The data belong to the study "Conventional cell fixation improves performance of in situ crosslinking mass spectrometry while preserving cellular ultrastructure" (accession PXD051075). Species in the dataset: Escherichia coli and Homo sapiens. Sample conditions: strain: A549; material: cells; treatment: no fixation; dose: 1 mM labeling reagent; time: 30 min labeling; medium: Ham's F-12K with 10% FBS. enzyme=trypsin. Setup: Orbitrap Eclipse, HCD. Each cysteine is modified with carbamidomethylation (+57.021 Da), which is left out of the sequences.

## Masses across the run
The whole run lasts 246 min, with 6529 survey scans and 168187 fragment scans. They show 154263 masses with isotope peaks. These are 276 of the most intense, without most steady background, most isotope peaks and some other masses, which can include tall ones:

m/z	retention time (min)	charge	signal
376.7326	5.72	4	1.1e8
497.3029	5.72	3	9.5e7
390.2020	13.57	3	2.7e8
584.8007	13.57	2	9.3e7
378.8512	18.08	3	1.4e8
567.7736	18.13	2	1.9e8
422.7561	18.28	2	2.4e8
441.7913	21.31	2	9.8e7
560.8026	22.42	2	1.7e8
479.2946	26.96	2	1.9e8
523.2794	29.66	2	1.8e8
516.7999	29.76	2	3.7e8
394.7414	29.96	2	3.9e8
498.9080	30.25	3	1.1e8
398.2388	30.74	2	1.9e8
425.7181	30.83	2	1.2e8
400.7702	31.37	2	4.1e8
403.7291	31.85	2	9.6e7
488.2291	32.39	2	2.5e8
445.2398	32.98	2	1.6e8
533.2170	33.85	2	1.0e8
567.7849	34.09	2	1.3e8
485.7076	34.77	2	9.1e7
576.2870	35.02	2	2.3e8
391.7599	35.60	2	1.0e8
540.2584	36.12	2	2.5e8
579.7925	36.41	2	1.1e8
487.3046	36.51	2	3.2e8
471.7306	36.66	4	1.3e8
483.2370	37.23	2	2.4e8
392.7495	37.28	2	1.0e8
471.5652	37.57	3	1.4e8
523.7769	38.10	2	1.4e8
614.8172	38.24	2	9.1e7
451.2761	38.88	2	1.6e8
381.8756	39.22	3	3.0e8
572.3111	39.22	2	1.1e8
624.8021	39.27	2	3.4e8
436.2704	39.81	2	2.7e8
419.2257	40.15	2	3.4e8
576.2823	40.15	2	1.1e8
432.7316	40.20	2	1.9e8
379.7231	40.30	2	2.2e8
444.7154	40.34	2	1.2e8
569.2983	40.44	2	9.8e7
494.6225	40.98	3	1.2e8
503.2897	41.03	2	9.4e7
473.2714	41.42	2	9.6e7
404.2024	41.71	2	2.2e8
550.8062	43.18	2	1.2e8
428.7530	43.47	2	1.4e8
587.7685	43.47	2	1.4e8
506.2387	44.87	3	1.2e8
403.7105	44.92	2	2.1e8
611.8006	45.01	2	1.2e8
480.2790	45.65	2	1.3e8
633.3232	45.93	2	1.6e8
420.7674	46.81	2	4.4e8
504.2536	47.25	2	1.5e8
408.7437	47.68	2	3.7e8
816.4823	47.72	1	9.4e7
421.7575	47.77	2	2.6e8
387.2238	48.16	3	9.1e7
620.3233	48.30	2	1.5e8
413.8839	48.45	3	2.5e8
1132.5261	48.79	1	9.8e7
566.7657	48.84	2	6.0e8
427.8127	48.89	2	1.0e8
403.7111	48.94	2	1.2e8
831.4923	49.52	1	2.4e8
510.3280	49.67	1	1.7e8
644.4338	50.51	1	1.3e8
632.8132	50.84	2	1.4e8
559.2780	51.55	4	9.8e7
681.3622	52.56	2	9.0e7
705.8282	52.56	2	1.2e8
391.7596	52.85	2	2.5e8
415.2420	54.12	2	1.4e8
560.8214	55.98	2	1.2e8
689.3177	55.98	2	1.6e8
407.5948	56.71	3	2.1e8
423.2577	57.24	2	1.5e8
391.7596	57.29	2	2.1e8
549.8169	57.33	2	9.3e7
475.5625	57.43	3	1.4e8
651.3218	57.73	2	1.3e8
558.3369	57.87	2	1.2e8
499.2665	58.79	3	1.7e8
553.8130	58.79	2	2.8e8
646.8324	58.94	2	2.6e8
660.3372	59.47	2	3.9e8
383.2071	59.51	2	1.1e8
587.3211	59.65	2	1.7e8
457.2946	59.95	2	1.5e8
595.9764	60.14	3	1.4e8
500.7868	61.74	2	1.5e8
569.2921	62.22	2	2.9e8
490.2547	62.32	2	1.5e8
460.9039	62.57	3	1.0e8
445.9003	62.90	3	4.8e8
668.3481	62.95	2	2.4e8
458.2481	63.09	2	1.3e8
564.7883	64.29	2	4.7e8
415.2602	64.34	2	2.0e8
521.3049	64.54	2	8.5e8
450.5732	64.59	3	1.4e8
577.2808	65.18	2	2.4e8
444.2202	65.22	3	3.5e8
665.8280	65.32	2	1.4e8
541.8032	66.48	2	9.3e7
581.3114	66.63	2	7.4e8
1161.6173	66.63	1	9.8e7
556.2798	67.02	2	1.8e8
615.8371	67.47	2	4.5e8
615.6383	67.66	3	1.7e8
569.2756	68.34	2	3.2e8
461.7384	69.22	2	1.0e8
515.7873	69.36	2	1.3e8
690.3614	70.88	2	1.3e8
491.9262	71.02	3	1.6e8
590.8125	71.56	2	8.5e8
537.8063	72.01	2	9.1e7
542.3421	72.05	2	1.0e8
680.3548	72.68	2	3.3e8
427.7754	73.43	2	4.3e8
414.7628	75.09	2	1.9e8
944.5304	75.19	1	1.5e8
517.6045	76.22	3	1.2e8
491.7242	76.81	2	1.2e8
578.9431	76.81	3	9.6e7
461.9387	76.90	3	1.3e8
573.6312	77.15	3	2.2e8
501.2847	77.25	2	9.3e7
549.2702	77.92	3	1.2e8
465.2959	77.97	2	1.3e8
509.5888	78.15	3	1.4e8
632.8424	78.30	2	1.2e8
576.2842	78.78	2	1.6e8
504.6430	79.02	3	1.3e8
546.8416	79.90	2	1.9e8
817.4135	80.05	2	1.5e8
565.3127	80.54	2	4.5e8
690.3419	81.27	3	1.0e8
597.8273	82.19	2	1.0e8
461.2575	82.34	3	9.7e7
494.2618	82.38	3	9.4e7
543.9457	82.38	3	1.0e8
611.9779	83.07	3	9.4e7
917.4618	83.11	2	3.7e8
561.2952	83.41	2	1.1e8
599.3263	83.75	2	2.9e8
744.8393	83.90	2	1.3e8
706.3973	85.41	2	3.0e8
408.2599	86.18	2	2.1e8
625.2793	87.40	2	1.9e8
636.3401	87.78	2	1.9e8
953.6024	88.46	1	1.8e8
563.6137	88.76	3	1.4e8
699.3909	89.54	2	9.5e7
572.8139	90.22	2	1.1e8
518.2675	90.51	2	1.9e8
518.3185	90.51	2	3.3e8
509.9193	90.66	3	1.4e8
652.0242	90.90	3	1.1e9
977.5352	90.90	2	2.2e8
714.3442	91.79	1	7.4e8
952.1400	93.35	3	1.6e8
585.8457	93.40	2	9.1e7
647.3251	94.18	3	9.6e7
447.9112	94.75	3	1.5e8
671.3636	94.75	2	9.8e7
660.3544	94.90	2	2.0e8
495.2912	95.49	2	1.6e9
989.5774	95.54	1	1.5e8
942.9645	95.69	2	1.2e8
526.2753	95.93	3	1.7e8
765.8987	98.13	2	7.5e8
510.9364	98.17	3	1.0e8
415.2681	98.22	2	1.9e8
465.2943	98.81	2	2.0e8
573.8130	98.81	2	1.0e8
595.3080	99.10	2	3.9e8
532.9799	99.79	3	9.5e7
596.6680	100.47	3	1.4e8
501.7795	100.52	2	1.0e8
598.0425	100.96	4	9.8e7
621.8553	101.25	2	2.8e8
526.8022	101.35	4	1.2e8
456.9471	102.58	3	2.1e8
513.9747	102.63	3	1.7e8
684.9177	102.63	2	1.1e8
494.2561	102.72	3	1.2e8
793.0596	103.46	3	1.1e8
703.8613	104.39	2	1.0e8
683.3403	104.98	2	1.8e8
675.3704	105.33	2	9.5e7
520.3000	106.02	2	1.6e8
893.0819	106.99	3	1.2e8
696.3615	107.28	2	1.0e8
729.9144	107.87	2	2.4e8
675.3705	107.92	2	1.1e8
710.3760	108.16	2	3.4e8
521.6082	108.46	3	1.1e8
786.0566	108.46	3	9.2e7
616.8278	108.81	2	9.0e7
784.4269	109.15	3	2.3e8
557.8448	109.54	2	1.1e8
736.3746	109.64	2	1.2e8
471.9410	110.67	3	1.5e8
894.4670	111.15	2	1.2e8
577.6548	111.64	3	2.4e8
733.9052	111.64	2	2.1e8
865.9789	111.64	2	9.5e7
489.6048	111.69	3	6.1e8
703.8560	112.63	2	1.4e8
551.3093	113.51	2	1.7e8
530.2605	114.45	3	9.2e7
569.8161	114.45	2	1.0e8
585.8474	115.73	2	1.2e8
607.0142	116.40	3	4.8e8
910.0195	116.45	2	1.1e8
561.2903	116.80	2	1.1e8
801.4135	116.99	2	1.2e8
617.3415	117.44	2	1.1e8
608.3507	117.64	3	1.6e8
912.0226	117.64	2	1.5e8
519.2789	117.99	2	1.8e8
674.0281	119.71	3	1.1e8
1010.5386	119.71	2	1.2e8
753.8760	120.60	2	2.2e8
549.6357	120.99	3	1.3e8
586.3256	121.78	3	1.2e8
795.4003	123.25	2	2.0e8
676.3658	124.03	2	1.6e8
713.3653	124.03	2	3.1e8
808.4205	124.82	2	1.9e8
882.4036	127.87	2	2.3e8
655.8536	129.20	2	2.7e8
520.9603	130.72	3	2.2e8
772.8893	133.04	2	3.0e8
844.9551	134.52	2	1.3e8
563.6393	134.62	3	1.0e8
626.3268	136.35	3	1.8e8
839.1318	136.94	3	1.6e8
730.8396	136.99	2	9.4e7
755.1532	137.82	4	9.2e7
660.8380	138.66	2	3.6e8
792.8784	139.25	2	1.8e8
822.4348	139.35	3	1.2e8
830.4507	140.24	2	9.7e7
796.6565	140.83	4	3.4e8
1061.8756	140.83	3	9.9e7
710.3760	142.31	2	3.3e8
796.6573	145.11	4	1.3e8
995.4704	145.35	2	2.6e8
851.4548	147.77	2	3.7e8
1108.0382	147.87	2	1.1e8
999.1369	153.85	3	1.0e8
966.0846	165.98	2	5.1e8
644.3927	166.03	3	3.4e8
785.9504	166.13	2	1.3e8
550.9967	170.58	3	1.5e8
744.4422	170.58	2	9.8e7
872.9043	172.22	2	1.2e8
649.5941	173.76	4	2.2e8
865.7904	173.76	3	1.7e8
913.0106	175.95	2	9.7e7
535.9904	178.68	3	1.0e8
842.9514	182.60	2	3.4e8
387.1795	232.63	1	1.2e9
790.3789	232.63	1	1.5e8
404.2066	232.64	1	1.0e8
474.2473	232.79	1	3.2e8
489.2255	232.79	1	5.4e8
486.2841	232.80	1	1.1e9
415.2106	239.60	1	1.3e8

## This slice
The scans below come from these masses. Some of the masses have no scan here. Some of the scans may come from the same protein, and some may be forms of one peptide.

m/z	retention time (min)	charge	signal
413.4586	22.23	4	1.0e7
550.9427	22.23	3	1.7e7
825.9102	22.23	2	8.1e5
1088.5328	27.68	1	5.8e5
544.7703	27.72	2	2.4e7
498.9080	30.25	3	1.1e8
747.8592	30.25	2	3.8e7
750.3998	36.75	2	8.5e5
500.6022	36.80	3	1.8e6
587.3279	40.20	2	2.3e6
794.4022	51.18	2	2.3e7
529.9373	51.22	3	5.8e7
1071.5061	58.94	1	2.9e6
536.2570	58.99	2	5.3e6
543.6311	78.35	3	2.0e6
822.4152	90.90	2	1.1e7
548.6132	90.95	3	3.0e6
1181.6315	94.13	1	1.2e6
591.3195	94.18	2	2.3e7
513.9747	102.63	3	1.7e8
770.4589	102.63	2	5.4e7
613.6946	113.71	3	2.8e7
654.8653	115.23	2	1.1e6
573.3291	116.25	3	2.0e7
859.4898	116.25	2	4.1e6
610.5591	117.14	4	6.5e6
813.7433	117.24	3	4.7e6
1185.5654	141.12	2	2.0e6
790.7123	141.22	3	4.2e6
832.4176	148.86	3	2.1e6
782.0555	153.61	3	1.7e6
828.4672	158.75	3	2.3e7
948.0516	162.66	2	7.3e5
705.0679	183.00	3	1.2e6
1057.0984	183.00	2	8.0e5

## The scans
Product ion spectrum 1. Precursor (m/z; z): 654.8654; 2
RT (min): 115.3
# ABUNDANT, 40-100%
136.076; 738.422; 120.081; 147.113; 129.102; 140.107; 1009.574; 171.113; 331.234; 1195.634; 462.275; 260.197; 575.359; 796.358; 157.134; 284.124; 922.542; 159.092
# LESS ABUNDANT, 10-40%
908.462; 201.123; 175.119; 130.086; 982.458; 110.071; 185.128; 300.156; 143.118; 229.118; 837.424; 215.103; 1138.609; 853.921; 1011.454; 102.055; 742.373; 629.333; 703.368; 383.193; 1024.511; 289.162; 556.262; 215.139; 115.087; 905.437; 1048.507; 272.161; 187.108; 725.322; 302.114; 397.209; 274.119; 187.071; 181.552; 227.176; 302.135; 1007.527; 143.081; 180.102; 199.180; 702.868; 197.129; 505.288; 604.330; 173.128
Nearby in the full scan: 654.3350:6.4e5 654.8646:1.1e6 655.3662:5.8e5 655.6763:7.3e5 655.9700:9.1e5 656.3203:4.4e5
Call: LGESK(prop)YLMALK
Confidence in the match: very likely
Source protein: Methionine aminopeptidase 2 (METAP2, P50579)
Assignments:
136.076 → imm(Y)
738.422 → y6
147.113 → y1
129.102 → y1-H2O
1009.574 → y8
171.113 → b2
331.234 → y3
1195.634 → y10
462.275 → y4
260.197 → y2
575.359 → y5
922.542 → y7
130.086 → y1-NH3
300.156 → b3
143.118 → a2
1138.609 → y9
102.055 → imm(E)
272.161 → a3
505.288 → y8²⁺

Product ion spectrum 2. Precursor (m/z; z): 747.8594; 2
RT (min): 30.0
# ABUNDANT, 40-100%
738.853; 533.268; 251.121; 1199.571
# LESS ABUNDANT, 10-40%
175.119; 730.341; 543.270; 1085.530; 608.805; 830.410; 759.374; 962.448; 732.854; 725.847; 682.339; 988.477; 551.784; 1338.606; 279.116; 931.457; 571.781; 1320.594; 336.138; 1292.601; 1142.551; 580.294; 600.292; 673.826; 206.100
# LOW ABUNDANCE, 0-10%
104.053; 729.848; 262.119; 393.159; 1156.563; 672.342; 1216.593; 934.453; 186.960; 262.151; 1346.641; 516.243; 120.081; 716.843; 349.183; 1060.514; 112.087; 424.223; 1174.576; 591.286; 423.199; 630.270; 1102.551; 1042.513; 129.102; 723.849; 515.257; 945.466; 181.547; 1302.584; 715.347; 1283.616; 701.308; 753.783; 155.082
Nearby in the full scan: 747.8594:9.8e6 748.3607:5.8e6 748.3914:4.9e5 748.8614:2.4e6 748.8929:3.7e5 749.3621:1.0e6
Call: MFGGPGTASRPSSSR
Confidence in the match: near certain
Source protein: Vimentin (VIM, P08670)
Assignments:
738.853 → prec-H2O²⁺
533.268 → y5
251.121 → a2
1199.571 → y13-NH3
175.119 → y1
543.270 → y11-NH3²⁺
1085.530 → y11-NH3
608.805 → y13²⁺
830.410 → y8-NH3
759.374 → y7-NH3
962.448 → b10
682.339 → y14²⁺
988.477 → y10-NH3
551.784 → y11²⁺
279.116 → b2
931.457 → y9-NH3
571.781 → y12-NH3²⁺
1320.594 → b14
336.138 → b3
1292.601 → a14
1142.551 → y12-NH3
580.294 → y12²⁺
600.292 → y13-NH3²⁺
673.826 → y14-NH3²⁺
104.053 → imm(M)
262.119 → int(FGG)
393.159 → b4
672.342 → y6-NH3
1216.593 → y13
934.453 → a10
262.151 → y2
1346.641 → y14-NH3
516.243 → y5-NH3
120.081 → imm(F)
349.183 → y3
112.087 → imm(R-NH3)
424.223 → y8²⁺
630.270 → b7-H2O
1102.551 → y11
515.257 → y5-H2O
1302.584 → b14-H2O
701.308 → b8-H2O
155.082 → int(GP)

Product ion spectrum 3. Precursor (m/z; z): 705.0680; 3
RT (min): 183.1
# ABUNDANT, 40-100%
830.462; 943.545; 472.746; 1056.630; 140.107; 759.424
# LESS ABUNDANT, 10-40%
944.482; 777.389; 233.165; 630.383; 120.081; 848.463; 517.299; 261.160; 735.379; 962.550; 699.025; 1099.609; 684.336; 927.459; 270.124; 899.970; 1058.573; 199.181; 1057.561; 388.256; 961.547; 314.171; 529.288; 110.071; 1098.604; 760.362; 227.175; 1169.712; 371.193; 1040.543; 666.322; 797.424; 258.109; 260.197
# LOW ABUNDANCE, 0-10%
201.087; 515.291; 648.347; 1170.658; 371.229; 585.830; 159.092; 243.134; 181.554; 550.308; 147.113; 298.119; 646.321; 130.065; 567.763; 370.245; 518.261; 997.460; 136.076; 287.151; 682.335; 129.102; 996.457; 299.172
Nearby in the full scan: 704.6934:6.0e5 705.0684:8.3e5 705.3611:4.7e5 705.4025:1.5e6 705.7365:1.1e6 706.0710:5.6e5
Call: FLEQQNK(prop)ILLAELEQLK
Confidence in the match: very likely
Source protein: Vimentin (VIM, P08670)
Assignments:
830.462 → y7
943.545 → y8
472.746 → b7²⁺
1056.630 → y9
759.424 → y6
944.482 → b7
233.165 → a2
630.383 → y5
120.081 → imm(F)
517.299 → y4
261.160 → b2
927.459 → b7-NH3
1058.573 → b8 13C
199.181 → int(IL-CO)
1057.561 → b8
388.256 → y3
314.171 → int(LAE)
529.288 → b8²⁺
760.362 → b6
227.175 → int(IL)
1169.712 → y10
371.193 → int(LEQ)
1040.543 → b8-NH3
258.109 → int(EQ)
260.197 → y2
201.087 → int(AE)
1170.658 → b9
371.229 → y3-NH3
585.830 → b9²⁺
243.134 → int(LE)
147.113 → y1
646.321 → b5
370.245 → y3-H2O
518.261 → b4
129.102 → y1-H2O
299.172 → int(NK(prop))

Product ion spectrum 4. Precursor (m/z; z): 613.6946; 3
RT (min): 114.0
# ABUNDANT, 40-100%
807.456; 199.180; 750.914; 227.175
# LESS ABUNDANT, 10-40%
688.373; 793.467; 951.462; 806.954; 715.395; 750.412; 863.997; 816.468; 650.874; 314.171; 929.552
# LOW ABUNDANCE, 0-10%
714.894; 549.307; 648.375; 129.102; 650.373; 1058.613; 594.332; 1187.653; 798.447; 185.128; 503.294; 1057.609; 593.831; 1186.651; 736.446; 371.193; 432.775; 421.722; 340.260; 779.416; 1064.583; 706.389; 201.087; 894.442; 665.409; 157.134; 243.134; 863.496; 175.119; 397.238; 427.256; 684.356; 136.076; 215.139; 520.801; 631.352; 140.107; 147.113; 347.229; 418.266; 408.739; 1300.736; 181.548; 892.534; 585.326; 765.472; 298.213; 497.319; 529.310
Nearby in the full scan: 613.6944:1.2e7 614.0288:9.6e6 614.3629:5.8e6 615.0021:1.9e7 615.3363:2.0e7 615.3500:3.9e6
Call: ILLAELEQLKGQGK(prop)SR
Confidence in the match: likely
Source protein: Vimentin (VIM, P08670), if the peptide is right
Assignments:
199.180 → a2
227.175 → b2
688.373 → y6
806.954 → y14²⁺
750.412 → y13²⁺
816.468 → y7
314.171 → int(LAE)
929.552 → y8
714.894 → y12²⁺
650.373 → y11²⁺
1058.613 → y9 13C
594.332 → y10²⁺ 13C
1187.653 → y10 13C
503.294 → y4
1057.609 → y9
593.831 → y10²⁺
1186.651 → y10
371.193 → int(LEQ)
340.260 → b3
863.496 → y15²⁺
175.119 → y1
427.256 → int(LLAE)
520.801 → y9-NH3²⁺
631.352 → y5
408.739 → y7²⁺
298.213 → int(LLA)
529.310 → y9²⁺

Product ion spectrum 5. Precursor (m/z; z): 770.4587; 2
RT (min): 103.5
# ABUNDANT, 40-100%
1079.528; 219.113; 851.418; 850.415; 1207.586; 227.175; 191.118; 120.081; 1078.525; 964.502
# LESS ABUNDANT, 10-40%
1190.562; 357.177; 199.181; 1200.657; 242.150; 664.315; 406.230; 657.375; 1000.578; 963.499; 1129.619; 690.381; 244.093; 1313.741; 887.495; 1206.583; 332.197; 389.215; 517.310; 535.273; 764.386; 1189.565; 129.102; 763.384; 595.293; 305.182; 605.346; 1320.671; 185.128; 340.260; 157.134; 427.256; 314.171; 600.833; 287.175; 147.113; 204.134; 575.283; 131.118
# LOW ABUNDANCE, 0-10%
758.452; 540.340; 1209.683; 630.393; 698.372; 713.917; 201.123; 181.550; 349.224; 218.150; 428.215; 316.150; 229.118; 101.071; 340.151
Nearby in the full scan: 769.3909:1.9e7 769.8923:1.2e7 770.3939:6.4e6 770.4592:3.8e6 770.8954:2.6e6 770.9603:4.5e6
Call: ILLAELEQLKGQGK
Confidence in the match: near certain
Source protein: Vimentin (VIM, P08670)
Assignments:
227.175 → b2
199.181 → a2
1200.657 → y11
657.375 → y12²⁺
1000.578 → y9
1129.619 → y10
1313.741 → y12
887.495 → y8
332.197 → y3
389.215 → y4
517.310 → y5
129.102 → y1-H2O
340.260 → b3
427.256 → int(LLAE)
314.171 → int(LAE)
600.833 → y11²⁺
147.113 → y1
204.134 → y2
758.452 → y7
540.340 → b5
630.393 → y6
713.917 → y13²⁺
101.071 → imm(Q)

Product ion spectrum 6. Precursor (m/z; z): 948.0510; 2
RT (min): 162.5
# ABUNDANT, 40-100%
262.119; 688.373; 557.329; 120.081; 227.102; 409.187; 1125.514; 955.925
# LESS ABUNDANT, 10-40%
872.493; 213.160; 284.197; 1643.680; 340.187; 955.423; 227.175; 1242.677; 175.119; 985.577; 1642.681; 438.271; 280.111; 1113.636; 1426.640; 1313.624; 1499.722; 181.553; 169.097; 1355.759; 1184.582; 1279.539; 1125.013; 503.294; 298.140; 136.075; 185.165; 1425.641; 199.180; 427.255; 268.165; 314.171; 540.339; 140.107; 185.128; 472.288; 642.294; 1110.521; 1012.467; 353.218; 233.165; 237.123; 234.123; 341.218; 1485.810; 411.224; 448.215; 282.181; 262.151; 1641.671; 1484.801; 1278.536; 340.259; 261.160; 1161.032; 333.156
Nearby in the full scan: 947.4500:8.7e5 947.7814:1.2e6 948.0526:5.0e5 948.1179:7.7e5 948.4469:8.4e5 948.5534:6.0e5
Against scan 5, this peptide measures about 355.18 Da heavier. The peaks in common include scan 5's b2, b3 and b5. Moved by the same mass: that scan's y5 to 872.493 (y7 here), y6 to 985.577 (y8 here), y7 to 1113.636 (y9 here), y8 to 1242.677 (y10 here), y9 to 1355.759 (y11 here).
Call: ILLAELEQLK(prop)GQGK(prop)SR
Confidence in the match: very likely
Source protein: Vimentin (VIM, P08670)
Assignments:
688.373 → y6
872.493 → y7
227.175 → b2
1242.677 → y10
175.119 → y1
985.577 → y8
1113.636 → y9
1355.759 → y11
503.294 → y4
199.180 → a2
427.255 → int(LLAE)
314.171 → int(LAE)
540.339 → b5
1485.810 → y12 13C
262.151 → y2
1484.801 → y12
340.259 → b3

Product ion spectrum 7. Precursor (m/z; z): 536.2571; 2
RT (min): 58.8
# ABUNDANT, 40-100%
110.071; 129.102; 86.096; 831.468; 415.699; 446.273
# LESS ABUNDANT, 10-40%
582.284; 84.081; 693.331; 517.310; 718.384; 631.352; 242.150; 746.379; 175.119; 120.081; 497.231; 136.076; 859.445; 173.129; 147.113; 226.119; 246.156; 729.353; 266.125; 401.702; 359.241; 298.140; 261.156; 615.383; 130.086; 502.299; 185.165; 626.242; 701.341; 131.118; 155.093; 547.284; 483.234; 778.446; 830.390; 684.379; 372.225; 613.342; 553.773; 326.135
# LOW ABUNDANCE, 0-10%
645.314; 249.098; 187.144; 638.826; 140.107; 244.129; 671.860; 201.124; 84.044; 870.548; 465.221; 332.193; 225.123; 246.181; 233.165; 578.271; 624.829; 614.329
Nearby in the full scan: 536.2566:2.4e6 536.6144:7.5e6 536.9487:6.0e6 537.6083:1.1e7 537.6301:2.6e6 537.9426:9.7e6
Call: (pyro)-QDVDNASLAR
Confidence in the match: near certain
Source protein: Vimentin (VIM, P08670)
Assignments:
86.096 → imm(L/I)
446.273 → y4
517.310 → y5
631.352 → y6
746.379 → y7
175.119 → y1
246.156 → y2
729.353 → y7-NH3
359.241 → y3
298.140 → a3
626.242 → b6
613.342 → y6-H2O
326.135 → b3
84.044 → a1
614.329 → y6-NH3
Likely co-fragmented peptide: HQAQIDHYLGLANK, 3+, precursor 536.61. Ions: y1 147.113, y2 261.156, b2 266.125, y3 332.193, b4 465.221, y5 502.299, y6 615.383, b6 693.331, y7 778.446, b7 830.390

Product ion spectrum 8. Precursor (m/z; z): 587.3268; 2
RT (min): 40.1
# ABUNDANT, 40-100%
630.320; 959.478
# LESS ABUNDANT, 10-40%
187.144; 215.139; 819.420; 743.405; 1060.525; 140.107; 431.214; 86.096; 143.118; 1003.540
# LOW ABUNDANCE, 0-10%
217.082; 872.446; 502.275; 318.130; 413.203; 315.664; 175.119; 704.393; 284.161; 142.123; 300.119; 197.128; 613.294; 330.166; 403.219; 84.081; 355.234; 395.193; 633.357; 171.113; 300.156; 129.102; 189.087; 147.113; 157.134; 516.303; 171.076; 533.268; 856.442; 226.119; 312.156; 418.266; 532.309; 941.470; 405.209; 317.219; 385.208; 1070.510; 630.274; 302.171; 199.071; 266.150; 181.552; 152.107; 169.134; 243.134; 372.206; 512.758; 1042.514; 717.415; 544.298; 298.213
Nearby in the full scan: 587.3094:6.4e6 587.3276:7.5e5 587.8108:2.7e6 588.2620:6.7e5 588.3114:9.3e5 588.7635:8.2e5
Call: AVK(prop)DATNTGIK
Confidence in the match: very likely
Source protein: Methionine aminopeptidase 2 (METAP2, P50579)
Assignments:
819.420 → y8
86.096 → imm(L/I)
143.118 → a2
1003.540 → y9
502.275 → y9²⁺
704.393 → y7
84.081 → imm(K-NH3)
355.234 → b3
633.357 → y6
171.113 → b2
129.102 → y1-H2O
147.113 → y1
418.266 → y4
532.309 → y5
317.219 → y3

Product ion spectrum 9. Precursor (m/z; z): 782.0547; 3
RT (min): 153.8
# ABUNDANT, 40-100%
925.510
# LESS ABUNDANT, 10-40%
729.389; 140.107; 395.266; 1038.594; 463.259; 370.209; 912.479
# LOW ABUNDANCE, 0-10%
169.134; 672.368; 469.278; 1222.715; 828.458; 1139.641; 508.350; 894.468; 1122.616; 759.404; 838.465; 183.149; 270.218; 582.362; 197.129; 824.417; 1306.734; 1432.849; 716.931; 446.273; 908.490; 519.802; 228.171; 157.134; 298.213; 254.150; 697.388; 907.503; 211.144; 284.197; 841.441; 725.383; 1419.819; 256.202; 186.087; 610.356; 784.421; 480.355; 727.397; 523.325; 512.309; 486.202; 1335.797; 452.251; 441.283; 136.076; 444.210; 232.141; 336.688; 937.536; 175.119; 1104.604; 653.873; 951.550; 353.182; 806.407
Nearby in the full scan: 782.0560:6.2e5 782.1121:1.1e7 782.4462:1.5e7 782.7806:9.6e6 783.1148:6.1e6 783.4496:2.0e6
Call: not identified

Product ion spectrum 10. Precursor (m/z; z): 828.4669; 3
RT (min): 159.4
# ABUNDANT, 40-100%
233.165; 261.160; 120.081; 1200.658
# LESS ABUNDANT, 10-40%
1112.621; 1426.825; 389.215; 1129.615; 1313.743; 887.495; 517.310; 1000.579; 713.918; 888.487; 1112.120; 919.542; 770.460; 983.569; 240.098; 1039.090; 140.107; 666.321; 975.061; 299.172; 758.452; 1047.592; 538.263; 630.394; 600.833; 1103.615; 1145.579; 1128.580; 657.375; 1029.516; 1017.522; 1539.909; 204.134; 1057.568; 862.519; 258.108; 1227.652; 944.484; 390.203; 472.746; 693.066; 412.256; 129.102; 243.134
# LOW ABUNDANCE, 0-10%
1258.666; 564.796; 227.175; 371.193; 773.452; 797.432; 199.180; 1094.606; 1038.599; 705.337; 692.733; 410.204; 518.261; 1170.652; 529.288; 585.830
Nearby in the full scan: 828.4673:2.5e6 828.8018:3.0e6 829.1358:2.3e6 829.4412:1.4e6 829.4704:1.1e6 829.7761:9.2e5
Relative to scan 3, this peptide measures about 370.20 Da heavier. Recurring here: that scan's b2, b4, b7, b7²⁺, b8, b8²⁺, b9 and b9²⁺. Shifted by that mass: scan 3's y1 to 517.310 (y5 here), y2 to 630.394 (y6 here), y3 to 758.452 (y7 here), y4 to 887.495 (y8 here), y5 to 1000.579 (y9 here).
Call: FLEQQNK(prop)ILLAELEQLKGQGK
Confidence in the match: very likely
Source protein: Vimentin (VIM, P08670)
Assignments:
233.165 → a2
261.160 → b2
120.081 → imm(F)
1200.658 → y11
1112.621 → y19²⁺ 13C
1426.825 → y13
389.215 → y4
1129.615 → y10
1313.743 → y12
887.495 → y8
517.310 → y5
1000.579 → y9
713.918 → y13²⁺
1112.120 → y19²⁺
919.542 → y16²⁺
770.460 → y14²⁺
983.569 → y17²⁺
240.098 → int(EQ-H2O)
1039.090 → b17-H2O²⁺
975.061 → y17-NH3²⁺
299.172 → int(NK(prop))
758.452 → y7
1047.592 → y18²⁺
630.394 → y6
600.833 → y11²⁺
1103.615 → y19-NH3²⁺
657.375 → y12²⁺
1539.909 → y14
204.134 → y2
1057.568 → b8
862.519 → y15²⁺
258.108 → int(EQ)
944.484 → b7
390.203 → b3
472.746 → b7²⁺
412.256 → int(NK(prop)I)
129.102 → y1-H2O
243.134 → int(LE)
227.175 → int(IL)
371.193 → int(LEQ)
199.180 → int(IL-CO)
1038.599 → y18-H2O²⁺
518.261 → b4
1170.652 → b9
529.288 → b8²⁺
585.830 → b9²⁺

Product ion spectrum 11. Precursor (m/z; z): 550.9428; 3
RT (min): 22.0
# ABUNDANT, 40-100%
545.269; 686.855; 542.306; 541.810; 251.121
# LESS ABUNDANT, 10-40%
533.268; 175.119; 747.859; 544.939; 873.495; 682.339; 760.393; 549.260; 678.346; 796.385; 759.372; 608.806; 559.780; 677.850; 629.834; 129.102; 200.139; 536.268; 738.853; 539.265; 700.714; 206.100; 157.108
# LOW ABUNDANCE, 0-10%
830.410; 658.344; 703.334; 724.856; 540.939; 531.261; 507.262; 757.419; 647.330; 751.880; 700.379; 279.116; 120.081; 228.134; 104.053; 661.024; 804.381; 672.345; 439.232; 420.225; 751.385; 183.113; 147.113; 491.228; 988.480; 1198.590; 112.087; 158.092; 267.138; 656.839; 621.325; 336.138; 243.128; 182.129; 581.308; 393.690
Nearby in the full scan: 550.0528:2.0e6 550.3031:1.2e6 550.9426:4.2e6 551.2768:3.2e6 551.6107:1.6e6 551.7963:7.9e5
Relative to scan 2, this peptide measures about 156.10 Da heavier. Recurring here: scan 2's y1, y5, y13²⁺ and y14²⁺. Shifted by that mass: that scan's b4 to 549.260 (b5 here).
Call: RMFGGPGTASRPSSSR
Confidence in the match: near certain
Source protein: Vimentin (VIM, P08670)
Assignments:
545.269 → prec-NH3³⁺
251.121 → int(MF-CO)
533.268 → y5
175.119 → y1
747.859 → y15²⁺
544.939 → prec-H2O³⁺
682.339 → y14²⁺
549.260 → b5
759.372 → y7-NH3
608.806 → y13²⁺
559.780 → b11²⁺
738.853 → b15²⁺
157.108 → y1-H2O
830.410 → y8-NH3
703.334 → b7
279.116 → int(MF)
120.081 → imm(F)
104.053 → imm(M)
804.381 → b8
672.345 → y6-NH3
988.480 → y10-NH3
112.087 → imm(R-NH3)
158.092 → y1-NH3
267.138 → y5²⁺
336.138 → int(MFG)
393.690 → b8-H2O²⁺

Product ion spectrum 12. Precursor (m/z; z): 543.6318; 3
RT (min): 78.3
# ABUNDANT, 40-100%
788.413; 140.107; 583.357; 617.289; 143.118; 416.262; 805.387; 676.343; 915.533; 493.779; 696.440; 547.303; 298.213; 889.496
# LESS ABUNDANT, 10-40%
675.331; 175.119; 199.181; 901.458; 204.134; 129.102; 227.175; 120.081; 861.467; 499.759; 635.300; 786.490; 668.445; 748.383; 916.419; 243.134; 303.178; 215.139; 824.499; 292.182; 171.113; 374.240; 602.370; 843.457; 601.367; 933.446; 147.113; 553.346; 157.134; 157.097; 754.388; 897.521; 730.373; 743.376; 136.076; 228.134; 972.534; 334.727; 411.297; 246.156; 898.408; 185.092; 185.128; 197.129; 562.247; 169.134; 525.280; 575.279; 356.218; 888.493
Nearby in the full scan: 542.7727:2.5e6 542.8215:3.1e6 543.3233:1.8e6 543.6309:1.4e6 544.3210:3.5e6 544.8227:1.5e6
Call: LREK(prop)LQEEMLQR
Confidence in the match: very likely
Source protein: Vimentin (VIM, P08670)
Assignments:
583.357 → b4
416.262 → y3
805.387 → y6
676.343 → y5
696.440 → b5
547.303 → y4
175.119 → y1
668.445 → a5
916.419 → y7-NH3
303.178 → y2
824.499 → b6
292.182 → b4²⁺
933.446 → y7

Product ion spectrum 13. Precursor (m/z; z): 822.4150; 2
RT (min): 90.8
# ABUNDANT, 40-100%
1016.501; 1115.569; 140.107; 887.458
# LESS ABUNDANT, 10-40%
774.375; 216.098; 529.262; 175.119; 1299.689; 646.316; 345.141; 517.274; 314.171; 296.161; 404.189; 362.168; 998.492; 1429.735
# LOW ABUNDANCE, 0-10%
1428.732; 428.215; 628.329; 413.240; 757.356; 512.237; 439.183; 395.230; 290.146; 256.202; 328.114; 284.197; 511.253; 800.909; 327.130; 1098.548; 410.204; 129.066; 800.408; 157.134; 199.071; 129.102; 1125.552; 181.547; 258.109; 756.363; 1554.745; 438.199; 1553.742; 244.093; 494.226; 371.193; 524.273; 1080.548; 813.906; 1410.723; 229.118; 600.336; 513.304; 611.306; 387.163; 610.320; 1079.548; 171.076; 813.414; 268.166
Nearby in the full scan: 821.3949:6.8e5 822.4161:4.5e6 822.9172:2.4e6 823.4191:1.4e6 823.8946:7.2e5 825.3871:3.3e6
Call: TNEK(prop)VELQELNDR
Confidence in the match: very likely
Source protein: Vimentin (VIM, P08670) (or a close relative)
Assignments:
1016.501 → y8
1115.569 → y9
887.458 → y7
774.375 → y6
216.098 → b2
529.262 → b4
175.119 → y1
1299.689 → y10
646.316 → y5
345.141 → b3
517.274 → y4
314.171 → int(EK(prop))
296.161 → int(EK(prop)-H2O)
404.189 → y3
998.492 → y8-H2O
1429.735 → y11 13C
1428.732 → y11
428.215 → int(NEK(prop))
628.329 → b5
413.240 → int(EK(prop)V)
512.237 → b4-NH3
395.230 → int(EK(prop)V-H2O)
290.146 → y2
256.202 → int(K(prop)V-CO)
328.114 → b3-NH3
284.197 → int(K(prop)V)
511.253 → b4-H2O
327.130 → b3-H2O
1098.548 → y9-NH3
410.204 → int(NEK(prop)-H2O)
199.071 → b2-NH3
258.109 → int(QE)
756.363 → y6-H2O
244.093 → int(NE)
371.193 → int(ELQ)
813.906 → prec-NH3²⁺
1410.723 → y11-H2O
229.118 → int(VE)
600.336 → a5
611.306 → b5-NH3
387.163 → y3-NH3
610.320 → b5-H2O
813.414 → prec-H2O²⁺

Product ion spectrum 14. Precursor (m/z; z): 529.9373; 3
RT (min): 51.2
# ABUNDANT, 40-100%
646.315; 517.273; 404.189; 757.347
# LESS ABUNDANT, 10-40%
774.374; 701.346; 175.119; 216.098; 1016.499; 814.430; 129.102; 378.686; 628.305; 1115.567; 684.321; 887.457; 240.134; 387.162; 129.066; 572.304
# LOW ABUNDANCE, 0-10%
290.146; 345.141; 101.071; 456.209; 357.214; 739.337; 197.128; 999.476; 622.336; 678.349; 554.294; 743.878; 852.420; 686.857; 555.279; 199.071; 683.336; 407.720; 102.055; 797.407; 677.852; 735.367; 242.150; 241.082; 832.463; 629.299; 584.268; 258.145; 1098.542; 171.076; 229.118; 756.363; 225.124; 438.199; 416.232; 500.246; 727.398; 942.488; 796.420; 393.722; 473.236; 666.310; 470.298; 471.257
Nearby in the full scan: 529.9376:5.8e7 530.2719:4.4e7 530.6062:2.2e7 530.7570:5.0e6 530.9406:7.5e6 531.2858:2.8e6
Compared with scan 13, the neutral mass is about 56.03 Da lighter. Recurring here: scan 13's y2, y3, y4, y5, y6, y7, y8 and y9. Moved by the same mass: that scan's b4 to 473.236, b5 to 572.304.
Call: TNEKVELQELNDR
Confidence in the match: near certain
Source protein: Vimentin (VIM, P08670) (or a close relative)
Assignments:
646.315 → y5
517.273 → y4
404.189 → y3
757.347 → y6-NH3
774.374 → y6
701.346 → b6
175.119 → y1
216.098 → b2
1016.499 → y8
814.430 → b7
378.686 → y6-H2O²⁺
628.305 → y5-H2O
1115.567 → y9
684.321 → b6-NH3
887.457 → y7
240.134 → int(EK-H2O)
387.162 → y3-NH3
572.304 → b5
290.146 → y2
345.141 → b3
101.071 → imm(Q)
456.209 → b4-NH3
357.214 → int(EKV)
999.476 → y8-NH3
622.336 → y10²⁺
678.349 → y11-NH3²⁺
554.294 → b5-H2O
743.878 → y12²⁺
686.857 → y11²⁺
555.279 → b5-NH3
199.071 → b2-NH3
683.336 → b6-H2O
407.720 → b7²⁺
102.055 → imm(E)
797.407 → b7-NH3
677.852 → y11-H2O²⁺
735.367 → y12-NH3²⁺
242.150 → int(LQ)
258.145 → int(EK)
1098.542 → y9-NH3
229.118 → int(VE)
756.363 → y6-H2O
500.246 → y4-NH3
942.488 → b8
796.420 → b7-H2O
473.236 → b4
470.298 → int(KVEL)
471.257 → int(NEKV)

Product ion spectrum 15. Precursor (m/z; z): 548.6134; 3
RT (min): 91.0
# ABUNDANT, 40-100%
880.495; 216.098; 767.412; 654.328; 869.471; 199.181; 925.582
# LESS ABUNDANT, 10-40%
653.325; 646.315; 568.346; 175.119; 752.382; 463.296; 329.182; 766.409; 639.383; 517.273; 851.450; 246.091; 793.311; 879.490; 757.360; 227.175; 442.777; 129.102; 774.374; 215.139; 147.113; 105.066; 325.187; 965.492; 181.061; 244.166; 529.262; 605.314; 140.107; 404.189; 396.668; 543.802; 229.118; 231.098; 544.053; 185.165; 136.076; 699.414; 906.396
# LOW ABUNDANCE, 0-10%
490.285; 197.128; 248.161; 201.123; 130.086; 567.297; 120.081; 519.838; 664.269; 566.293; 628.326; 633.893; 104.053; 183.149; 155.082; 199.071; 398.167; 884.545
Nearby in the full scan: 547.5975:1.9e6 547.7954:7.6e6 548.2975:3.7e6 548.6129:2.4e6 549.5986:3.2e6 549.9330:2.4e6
The same neutral mass as scan 13, at another charge and at about the same time. The peaks in common include that scan's b2, b4, b5, y1, y3, y4, y5 and y6.
Call: TNEK(prop)VELQELNDR
Confidence in the match: very likely
Source protein: Vimentin (VIM, P08670) (or a close relative)
Assignments:
216.098 → b2
646.315 → y5
175.119 → y1
517.273 → y4
774.374 → y6
529.262 → b4
404.189 → y3
628.326 → b5
199.071 → b2-NH3

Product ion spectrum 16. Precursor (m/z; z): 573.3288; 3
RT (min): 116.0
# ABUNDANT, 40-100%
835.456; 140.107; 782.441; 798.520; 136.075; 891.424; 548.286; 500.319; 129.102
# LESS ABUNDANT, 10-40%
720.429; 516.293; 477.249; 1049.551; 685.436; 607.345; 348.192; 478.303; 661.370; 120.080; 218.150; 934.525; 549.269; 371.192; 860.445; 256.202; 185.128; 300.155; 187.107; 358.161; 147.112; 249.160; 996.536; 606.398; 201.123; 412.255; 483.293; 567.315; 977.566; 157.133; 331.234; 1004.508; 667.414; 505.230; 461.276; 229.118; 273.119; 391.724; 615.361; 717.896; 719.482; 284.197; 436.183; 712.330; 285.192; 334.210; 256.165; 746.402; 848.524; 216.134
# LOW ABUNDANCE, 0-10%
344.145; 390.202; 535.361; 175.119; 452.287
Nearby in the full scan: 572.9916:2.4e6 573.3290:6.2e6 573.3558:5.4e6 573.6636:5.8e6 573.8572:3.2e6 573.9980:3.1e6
Call: K(prop)VESLQEEIAFLKK
Confidence in the match: likely
Source protein: Vimentin (VIM, P08670), if the peptide is right
Assignments:
548.286 → b9-NH3²⁺
129.102 → y1-H2O
120.080 → imm(F)
256.202 → a2
147.112 → y1
606.398 → y5
977.566 → y8
157.133 → a1
717.896 → y12²⁺
719.482 → y6
284.197 → b2
848.524 → y7
535.361 → y4

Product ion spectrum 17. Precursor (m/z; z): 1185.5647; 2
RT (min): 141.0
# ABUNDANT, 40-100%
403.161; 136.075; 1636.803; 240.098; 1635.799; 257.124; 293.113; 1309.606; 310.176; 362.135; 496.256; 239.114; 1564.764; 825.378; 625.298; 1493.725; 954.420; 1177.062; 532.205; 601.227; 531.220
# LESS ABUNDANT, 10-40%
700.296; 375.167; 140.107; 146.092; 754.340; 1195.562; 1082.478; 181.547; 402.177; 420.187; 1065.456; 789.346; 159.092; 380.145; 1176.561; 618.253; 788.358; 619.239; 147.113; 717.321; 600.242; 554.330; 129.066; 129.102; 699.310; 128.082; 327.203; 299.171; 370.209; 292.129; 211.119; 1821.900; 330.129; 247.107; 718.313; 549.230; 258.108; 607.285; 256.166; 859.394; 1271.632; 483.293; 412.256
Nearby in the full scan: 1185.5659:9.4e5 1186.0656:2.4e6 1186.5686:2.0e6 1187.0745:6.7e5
Call: QQYESVAAK(prop)NLQEAEEWYK
Confidence in the match: very likely
Source protein: Vimentin (VIM, P08670)
Assignments:
403.161 → b3-NH3
136.075 → imm(Y)
1636.803 → y13 13C
240.098 → b2-NH3
1635.799 → y13
257.124 → b2
293.113 → int(YE)
1309.606 → y10
310.176 → y2
362.135 → int(YES-H2O)
496.256 → y3
239.114 → b2-H2O
1564.764 → y12
825.378 → y6
625.298 → y4
1493.725 → y11
954.420 → y7
1177.062 → prec-NH3²⁺
532.205 → b4-NH3
531.220 → b4-H2O
754.340 → y5
1195.562 → y9
1082.478 → y8
402.177 → b3-H2O
420.187 → b3
1065.456 → y8-NH3
789.346 → b7-NH3
159.092 → imm(W)
380.145 → int(YES)
1176.561 → prec-H2O²⁺
618.253 → b5-H2O
788.358 → b7-H2O
619.239 → b5-NH3
147.113 → y1
717.321 → b6-H2O
129.102 → y1-H2O
327.203 → int(AAK(prop))
299.171 → int(K(prop)N)
370.209 → int(AK(prop)N)
292.129 → int(QY)
1821.900 → y15
330.129 → int(EAE)
549.230 → b4
258.108 → int(QE)
607.285 → y4-H2O
256.166 → int(AK(prop))
859.394 → b8-H2O
1271.632 → b11-NH3
483.293 → int(AK(prop)NL)
412.256 → int(K(prop)NL)

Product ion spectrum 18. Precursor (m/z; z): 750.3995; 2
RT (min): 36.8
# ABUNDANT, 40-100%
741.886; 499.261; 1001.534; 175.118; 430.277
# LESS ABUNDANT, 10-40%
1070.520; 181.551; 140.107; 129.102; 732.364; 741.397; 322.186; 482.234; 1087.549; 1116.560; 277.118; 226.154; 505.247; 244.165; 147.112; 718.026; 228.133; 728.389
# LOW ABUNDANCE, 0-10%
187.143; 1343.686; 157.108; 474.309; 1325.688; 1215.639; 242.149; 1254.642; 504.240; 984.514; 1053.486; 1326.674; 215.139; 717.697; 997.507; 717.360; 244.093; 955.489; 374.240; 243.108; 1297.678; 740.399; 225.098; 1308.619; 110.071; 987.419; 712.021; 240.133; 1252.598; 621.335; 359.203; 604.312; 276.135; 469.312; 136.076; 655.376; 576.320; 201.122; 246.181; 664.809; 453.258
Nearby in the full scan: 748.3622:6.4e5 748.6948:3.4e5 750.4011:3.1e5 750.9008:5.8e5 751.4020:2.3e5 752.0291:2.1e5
Call: RQVDQLTNDK(prop)AR
Confidence in the match: very likely
Source protein: Vimentin (VIM, P08670)
Assignments:
741.886 → prec-NH3²⁺
499.261 → b4
1001.534 → y8
175.118 → y1
430.277 → y3
1070.520 → b9
741.397 → prec-H2O²⁺
482.234 → b4-NH3
1116.560 → y9
228.133 → int(QV)
187.143 → int(LT-CO)
1343.686 → y11
157.108 → y1-H2O
1325.688 → b11
1215.639 → y10
242.149 → int(QL)
1254.642 → b10
984.514 → y8-NH3
1053.486 → b9-NH3
215.139 → int(LT)
244.093 → int(DQ)
955.489 → b8
1297.678 → a11
740.399 → b6

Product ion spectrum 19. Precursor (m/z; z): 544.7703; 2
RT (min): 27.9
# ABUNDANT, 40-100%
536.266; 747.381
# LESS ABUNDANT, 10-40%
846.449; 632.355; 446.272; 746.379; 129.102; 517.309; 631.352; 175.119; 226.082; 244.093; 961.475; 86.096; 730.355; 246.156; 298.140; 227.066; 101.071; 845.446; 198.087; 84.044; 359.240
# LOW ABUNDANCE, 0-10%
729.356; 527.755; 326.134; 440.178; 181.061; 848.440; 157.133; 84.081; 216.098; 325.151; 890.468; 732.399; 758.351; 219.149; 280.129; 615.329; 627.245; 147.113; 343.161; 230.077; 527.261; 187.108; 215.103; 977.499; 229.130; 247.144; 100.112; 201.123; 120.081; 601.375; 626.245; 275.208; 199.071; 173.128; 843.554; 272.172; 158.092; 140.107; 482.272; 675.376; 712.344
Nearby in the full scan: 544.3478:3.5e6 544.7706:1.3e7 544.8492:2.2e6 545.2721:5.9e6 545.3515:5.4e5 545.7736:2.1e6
Compared with scan 7, this peptide measures about 17.03 Da heavier. Recurring here: scan 7's y1, y2, y3, y4, y5, y6 and y7. Shifted by that mass: scan 7's b3 to 343.161.
Call: QDVDNASLAR
Confidence in the match: near certain
Source protein: Vimentin (VIM, P08670)
Assignments:
446.272 → y4
746.379 → y7
517.309 → y5
631.352 → y6
175.119 → y1
226.082 → b2-H2O
244.093 → b2
86.096 → imm(L/I)
246.156 → y2
227.066 → b2-NH3
101.071 → a1
845.446 → y8
84.044 → imm(Q-NH3)
359.240 → y3
729.356 → y7-NH3
326.134 → b3-NH3
440.178 → b4-H2O
216.098 → a2
325.151 → b3-H2O
343.161 → b3
230.077 → int(DN)
187.108 → int(DV-CO)
215.103 → int(DV)
229.130 → y2-NH3
201.123 → int(SL)
626.245 → b6-NH3
173.128 → int(SL-CO)
158.092 → y1-NH3

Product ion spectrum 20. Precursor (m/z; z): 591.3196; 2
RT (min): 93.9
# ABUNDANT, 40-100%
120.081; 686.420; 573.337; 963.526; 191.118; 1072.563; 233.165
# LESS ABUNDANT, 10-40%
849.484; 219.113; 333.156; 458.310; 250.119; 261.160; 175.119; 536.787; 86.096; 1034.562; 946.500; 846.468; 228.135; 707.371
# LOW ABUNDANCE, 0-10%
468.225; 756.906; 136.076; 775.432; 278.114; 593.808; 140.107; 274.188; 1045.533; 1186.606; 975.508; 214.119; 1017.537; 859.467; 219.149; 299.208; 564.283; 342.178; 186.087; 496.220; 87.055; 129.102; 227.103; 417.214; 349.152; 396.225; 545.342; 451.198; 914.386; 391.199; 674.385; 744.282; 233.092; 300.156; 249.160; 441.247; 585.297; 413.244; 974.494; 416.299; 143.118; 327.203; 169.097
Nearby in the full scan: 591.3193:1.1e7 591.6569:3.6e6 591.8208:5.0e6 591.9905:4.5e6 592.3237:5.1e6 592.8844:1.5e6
Call: FANYIDK(prop)VR
Confidence in the match: very likely
Source protein: Vimentin (VIM, P08670)
Assignments:
120.081 → imm(F)
686.420 → y5
573.337 → y4
963.526 → y7
191.118 → a2
849.484 → y6
219.113 → b2
333.156 → b3
458.310 → y3
250.119 → int(NY-CO)
175.119 → y1
86.096 → imm(L/I)
1034.562 → y8
946.500 → y7-NH3
468.225 → a4
136.076 → imm(Y)
278.114 → int(NY)
274.188 → y2
1017.537 → y8-NH3
186.087 → int(AN)
496.220 → b4
87.055 → imm(N)
349.152 → int(ANY)
391.199 → int(NYI)
300.156 → int(DK(prop))

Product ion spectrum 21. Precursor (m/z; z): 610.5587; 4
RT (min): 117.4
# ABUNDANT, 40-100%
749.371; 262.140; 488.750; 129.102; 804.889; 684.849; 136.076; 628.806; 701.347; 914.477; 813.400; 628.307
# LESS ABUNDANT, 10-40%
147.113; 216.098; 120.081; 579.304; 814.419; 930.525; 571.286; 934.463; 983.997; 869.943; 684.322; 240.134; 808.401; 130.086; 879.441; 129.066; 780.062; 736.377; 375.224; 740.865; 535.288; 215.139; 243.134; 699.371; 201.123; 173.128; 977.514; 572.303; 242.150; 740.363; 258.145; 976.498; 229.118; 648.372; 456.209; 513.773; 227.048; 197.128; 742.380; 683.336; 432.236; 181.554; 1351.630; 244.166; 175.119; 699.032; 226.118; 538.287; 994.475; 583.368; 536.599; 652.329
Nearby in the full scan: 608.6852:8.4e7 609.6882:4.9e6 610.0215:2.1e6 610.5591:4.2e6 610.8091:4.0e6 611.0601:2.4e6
Compared with scan 14, the neutral mass is about 851.42 Da heavier. The peaks in common include that scan's b2, b5 and b6.
Call: TNEKVELQELNDRFANYIDK
Confidence in the match: near certain
Source protein: Vimentin (VIM, P08670)
Assignments:
749.371 → y12²⁺
262.140 → y2
129.102 → y1-H2O
804.889 → y13-NH3²⁺
684.849 → y11²⁺
136.076 → imm(Y)
628.806 → y10²⁺ 13C
701.347 → b6
813.400 → y13²⁺
628.307 → y10²⁺
147.113 → y1
216.098 → b2
120.081 → imm(F)
571.286 → y9²⁺
934.463 → y15²⁺
983.997 → y16²⁺
869.943 → y14²⁺
684.322 → b6-NH3
240.134 → int(EK-H2O)
130.086 → y1-NH3
780.062 → y19³⁺
375.224 → y3
740.865 → y12-NH3²⁺
215.139 → int(EL-CO)
243.134 → int(EL)
699.371 → y17³⁺ 13C
201.123 → int(VE-CO)
572.303 → b5
242.150 → int(LQ)
740.363 → y12-H2O²⁺
258.145 → int(EK)
229.118 → int(VE)
456.209 → b4-NH3
513.773 → y8²⁺
683.336 → b6-H2O
699.032 → y17³⁺
538.287 → y4
652.329 → y5

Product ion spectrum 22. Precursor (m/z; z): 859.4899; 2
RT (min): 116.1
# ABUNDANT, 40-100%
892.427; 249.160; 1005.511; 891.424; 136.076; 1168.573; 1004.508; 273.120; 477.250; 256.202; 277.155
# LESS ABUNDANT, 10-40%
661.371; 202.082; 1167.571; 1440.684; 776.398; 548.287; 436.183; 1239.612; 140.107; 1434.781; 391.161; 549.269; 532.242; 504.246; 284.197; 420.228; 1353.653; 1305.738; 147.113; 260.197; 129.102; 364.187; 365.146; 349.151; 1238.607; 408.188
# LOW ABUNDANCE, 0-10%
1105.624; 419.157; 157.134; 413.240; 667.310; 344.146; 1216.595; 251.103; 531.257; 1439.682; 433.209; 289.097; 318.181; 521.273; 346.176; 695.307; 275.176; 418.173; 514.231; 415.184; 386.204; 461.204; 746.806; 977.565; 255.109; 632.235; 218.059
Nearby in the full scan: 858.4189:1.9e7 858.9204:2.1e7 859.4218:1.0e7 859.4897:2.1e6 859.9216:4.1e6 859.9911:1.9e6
Call: K(prop)VESLQEEIAFLKK
Confidence in the match: toss-up
Source protein: Vimentin (VIM, P08670), if the peptide is right
Assignments:
256.202 → a2
548.287 → b9-NH3²⁺
1434.781 → y12
284.197 → b2
1305.738 → y11
147.113 → y1
129.102 → y1-H2O
1105.624 → y9
157.134 → a1
413.240 → b3
977.565 → y8

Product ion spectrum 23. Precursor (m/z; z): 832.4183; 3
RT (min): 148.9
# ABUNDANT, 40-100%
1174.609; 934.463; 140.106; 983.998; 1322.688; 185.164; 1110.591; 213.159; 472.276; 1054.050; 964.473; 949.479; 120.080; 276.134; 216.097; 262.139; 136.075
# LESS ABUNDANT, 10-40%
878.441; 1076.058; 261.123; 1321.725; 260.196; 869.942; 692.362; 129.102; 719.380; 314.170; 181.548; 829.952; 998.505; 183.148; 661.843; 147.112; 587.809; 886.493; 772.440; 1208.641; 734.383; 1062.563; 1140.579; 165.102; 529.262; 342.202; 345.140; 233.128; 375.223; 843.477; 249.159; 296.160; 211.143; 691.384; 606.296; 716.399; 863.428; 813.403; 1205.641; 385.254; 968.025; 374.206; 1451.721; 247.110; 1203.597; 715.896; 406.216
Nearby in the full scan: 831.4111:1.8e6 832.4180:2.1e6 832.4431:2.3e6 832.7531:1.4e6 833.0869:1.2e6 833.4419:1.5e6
Relative to scan 21, the neutral mass is about 56.03 Da heavier. Recurring here: scan 21's b2, y1, y2, y3, y14²⁺, y15²⁺ and y16²⁺.
Call: TNEK(prop)VELQELNDRFANYIDK
Confidence in the match: very likely
Source protein: Vimentin (VIM, P08670)
Assignments:
934.463 → y15²⁺
983.998 → y16²⁺
120.080 → imm(F)
216.097 → b2
262.139 → y2
136.075 → imm(Y)
878.441 → b14-NH3²⁺
1076.058 → y17²⁺
869.942 → y14²⁺
129.102 → y1-H2O
998.505 → b8
147.112 → y1
1140.579 → y18²⁺
529.262 → b4
342.202 → int(VEL)
345.140 → b3
375.223 → y3
813.403 → b13²⁺

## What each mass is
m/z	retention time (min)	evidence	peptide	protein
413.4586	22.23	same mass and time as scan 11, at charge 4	RMFGGPGTASRPSSSR	VIM
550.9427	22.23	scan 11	RMFGGPGTASRPSSSR	VIM
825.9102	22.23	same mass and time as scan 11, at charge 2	RMFGGPGTASRPSSSR	VIM
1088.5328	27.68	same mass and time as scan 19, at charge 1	QDVDNASLAR	VIM
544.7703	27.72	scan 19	QDVDNASLAR	VIM
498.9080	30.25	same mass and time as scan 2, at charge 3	MFGGPGTASRPSSSR	VIM
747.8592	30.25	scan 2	MFGGPGTASRPSSSR	VIM
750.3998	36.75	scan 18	RQVDQLTNDK(prop)AR	VIM
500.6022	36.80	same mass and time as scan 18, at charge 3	RQVDQLTNDK(prop)AR	VIM
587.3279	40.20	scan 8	AVK(prop)DATNTGIK	METAP2
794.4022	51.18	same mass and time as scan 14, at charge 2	TNEKVELQELNDR	VIM (or a close relative)
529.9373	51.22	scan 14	TNEKVELQELNDR	VIM (or a close relative)
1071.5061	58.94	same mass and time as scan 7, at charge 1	(pyro)-QDVDNASLAR	VIM
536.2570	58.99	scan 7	(pyro)-QDVDNASLAR	VIM
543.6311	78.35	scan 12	LREK(prop)LQEEMLQR	VIM
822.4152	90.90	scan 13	TNEK(prop)VELQELNDR	VIM (or a close relative)
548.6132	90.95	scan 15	TNEK(prop)VELQELNDR	VIM (or a close relative)
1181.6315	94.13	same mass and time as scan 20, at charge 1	FANYIDK(prop)VR	VIM
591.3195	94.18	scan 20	FANYIDK(prop)VR	VIM
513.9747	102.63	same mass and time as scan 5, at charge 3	ILLAELEQLKGQGK	VIM
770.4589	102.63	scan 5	ILLAELEQLKGQGK	VIM
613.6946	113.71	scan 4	ILLAELEQLKGQGK(prop)SR (uncertain)	VIM, if the peptide is right
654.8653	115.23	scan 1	LGESK(prop)YLMALK	METAP2
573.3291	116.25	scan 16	K(prop)VESLQEEIAFLKK (uncertain)	VIM, if the peptide is right
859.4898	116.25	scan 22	K(prop)VESLQEEIAFLKK (only a guess)	VIM, if the peptide is right
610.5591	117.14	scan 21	TNEKVELQELNDRFANYIDK	VIM
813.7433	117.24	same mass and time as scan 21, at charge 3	TNEKVELQELNDRFANYIDK	VIM
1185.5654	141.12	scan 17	QQYESVAAK(prop)NLQEAEEWYK	VIM
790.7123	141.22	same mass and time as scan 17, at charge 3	QQYESVAAK(prop)NLQEAEEWYK	VIM
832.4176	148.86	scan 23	TNEK(prop)VELQELNDRFANYIDK	VIM
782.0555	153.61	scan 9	unknown	-
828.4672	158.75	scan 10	FLEQQNK(prop)ILLAELEQLKGQGK	VIM
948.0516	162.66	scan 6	ILLAELEQLK(prop)GQGK(prop)SR	VIM
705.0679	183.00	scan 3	FLEQQNK(prop)ILLAELEQLK	VIM
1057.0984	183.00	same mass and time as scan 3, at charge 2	FLEQQNK(prop)ILLAELEQLK	VIM

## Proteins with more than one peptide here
- Scans 1 and 8: 2 peptides of Methionine aminopeptidase 2 (METAP2, P50579). These scans cover residues 279-289 and 423-433 of its 478 residues.
- Scans 2, 3, 5, 6, 7, 10, 11, 12, 13, 14, 15, 17, 18, 19, 20, 21 and 23: 13 peptides of Vimentin (VIM, P08670). These scans cover residues 13-28, 101-145, 159-170, 185-196, 208-217 and 274-292 of its 466 residues. 1 of the peptides could also come from a close relative. Scans 4, 16 and 22 may belong here too.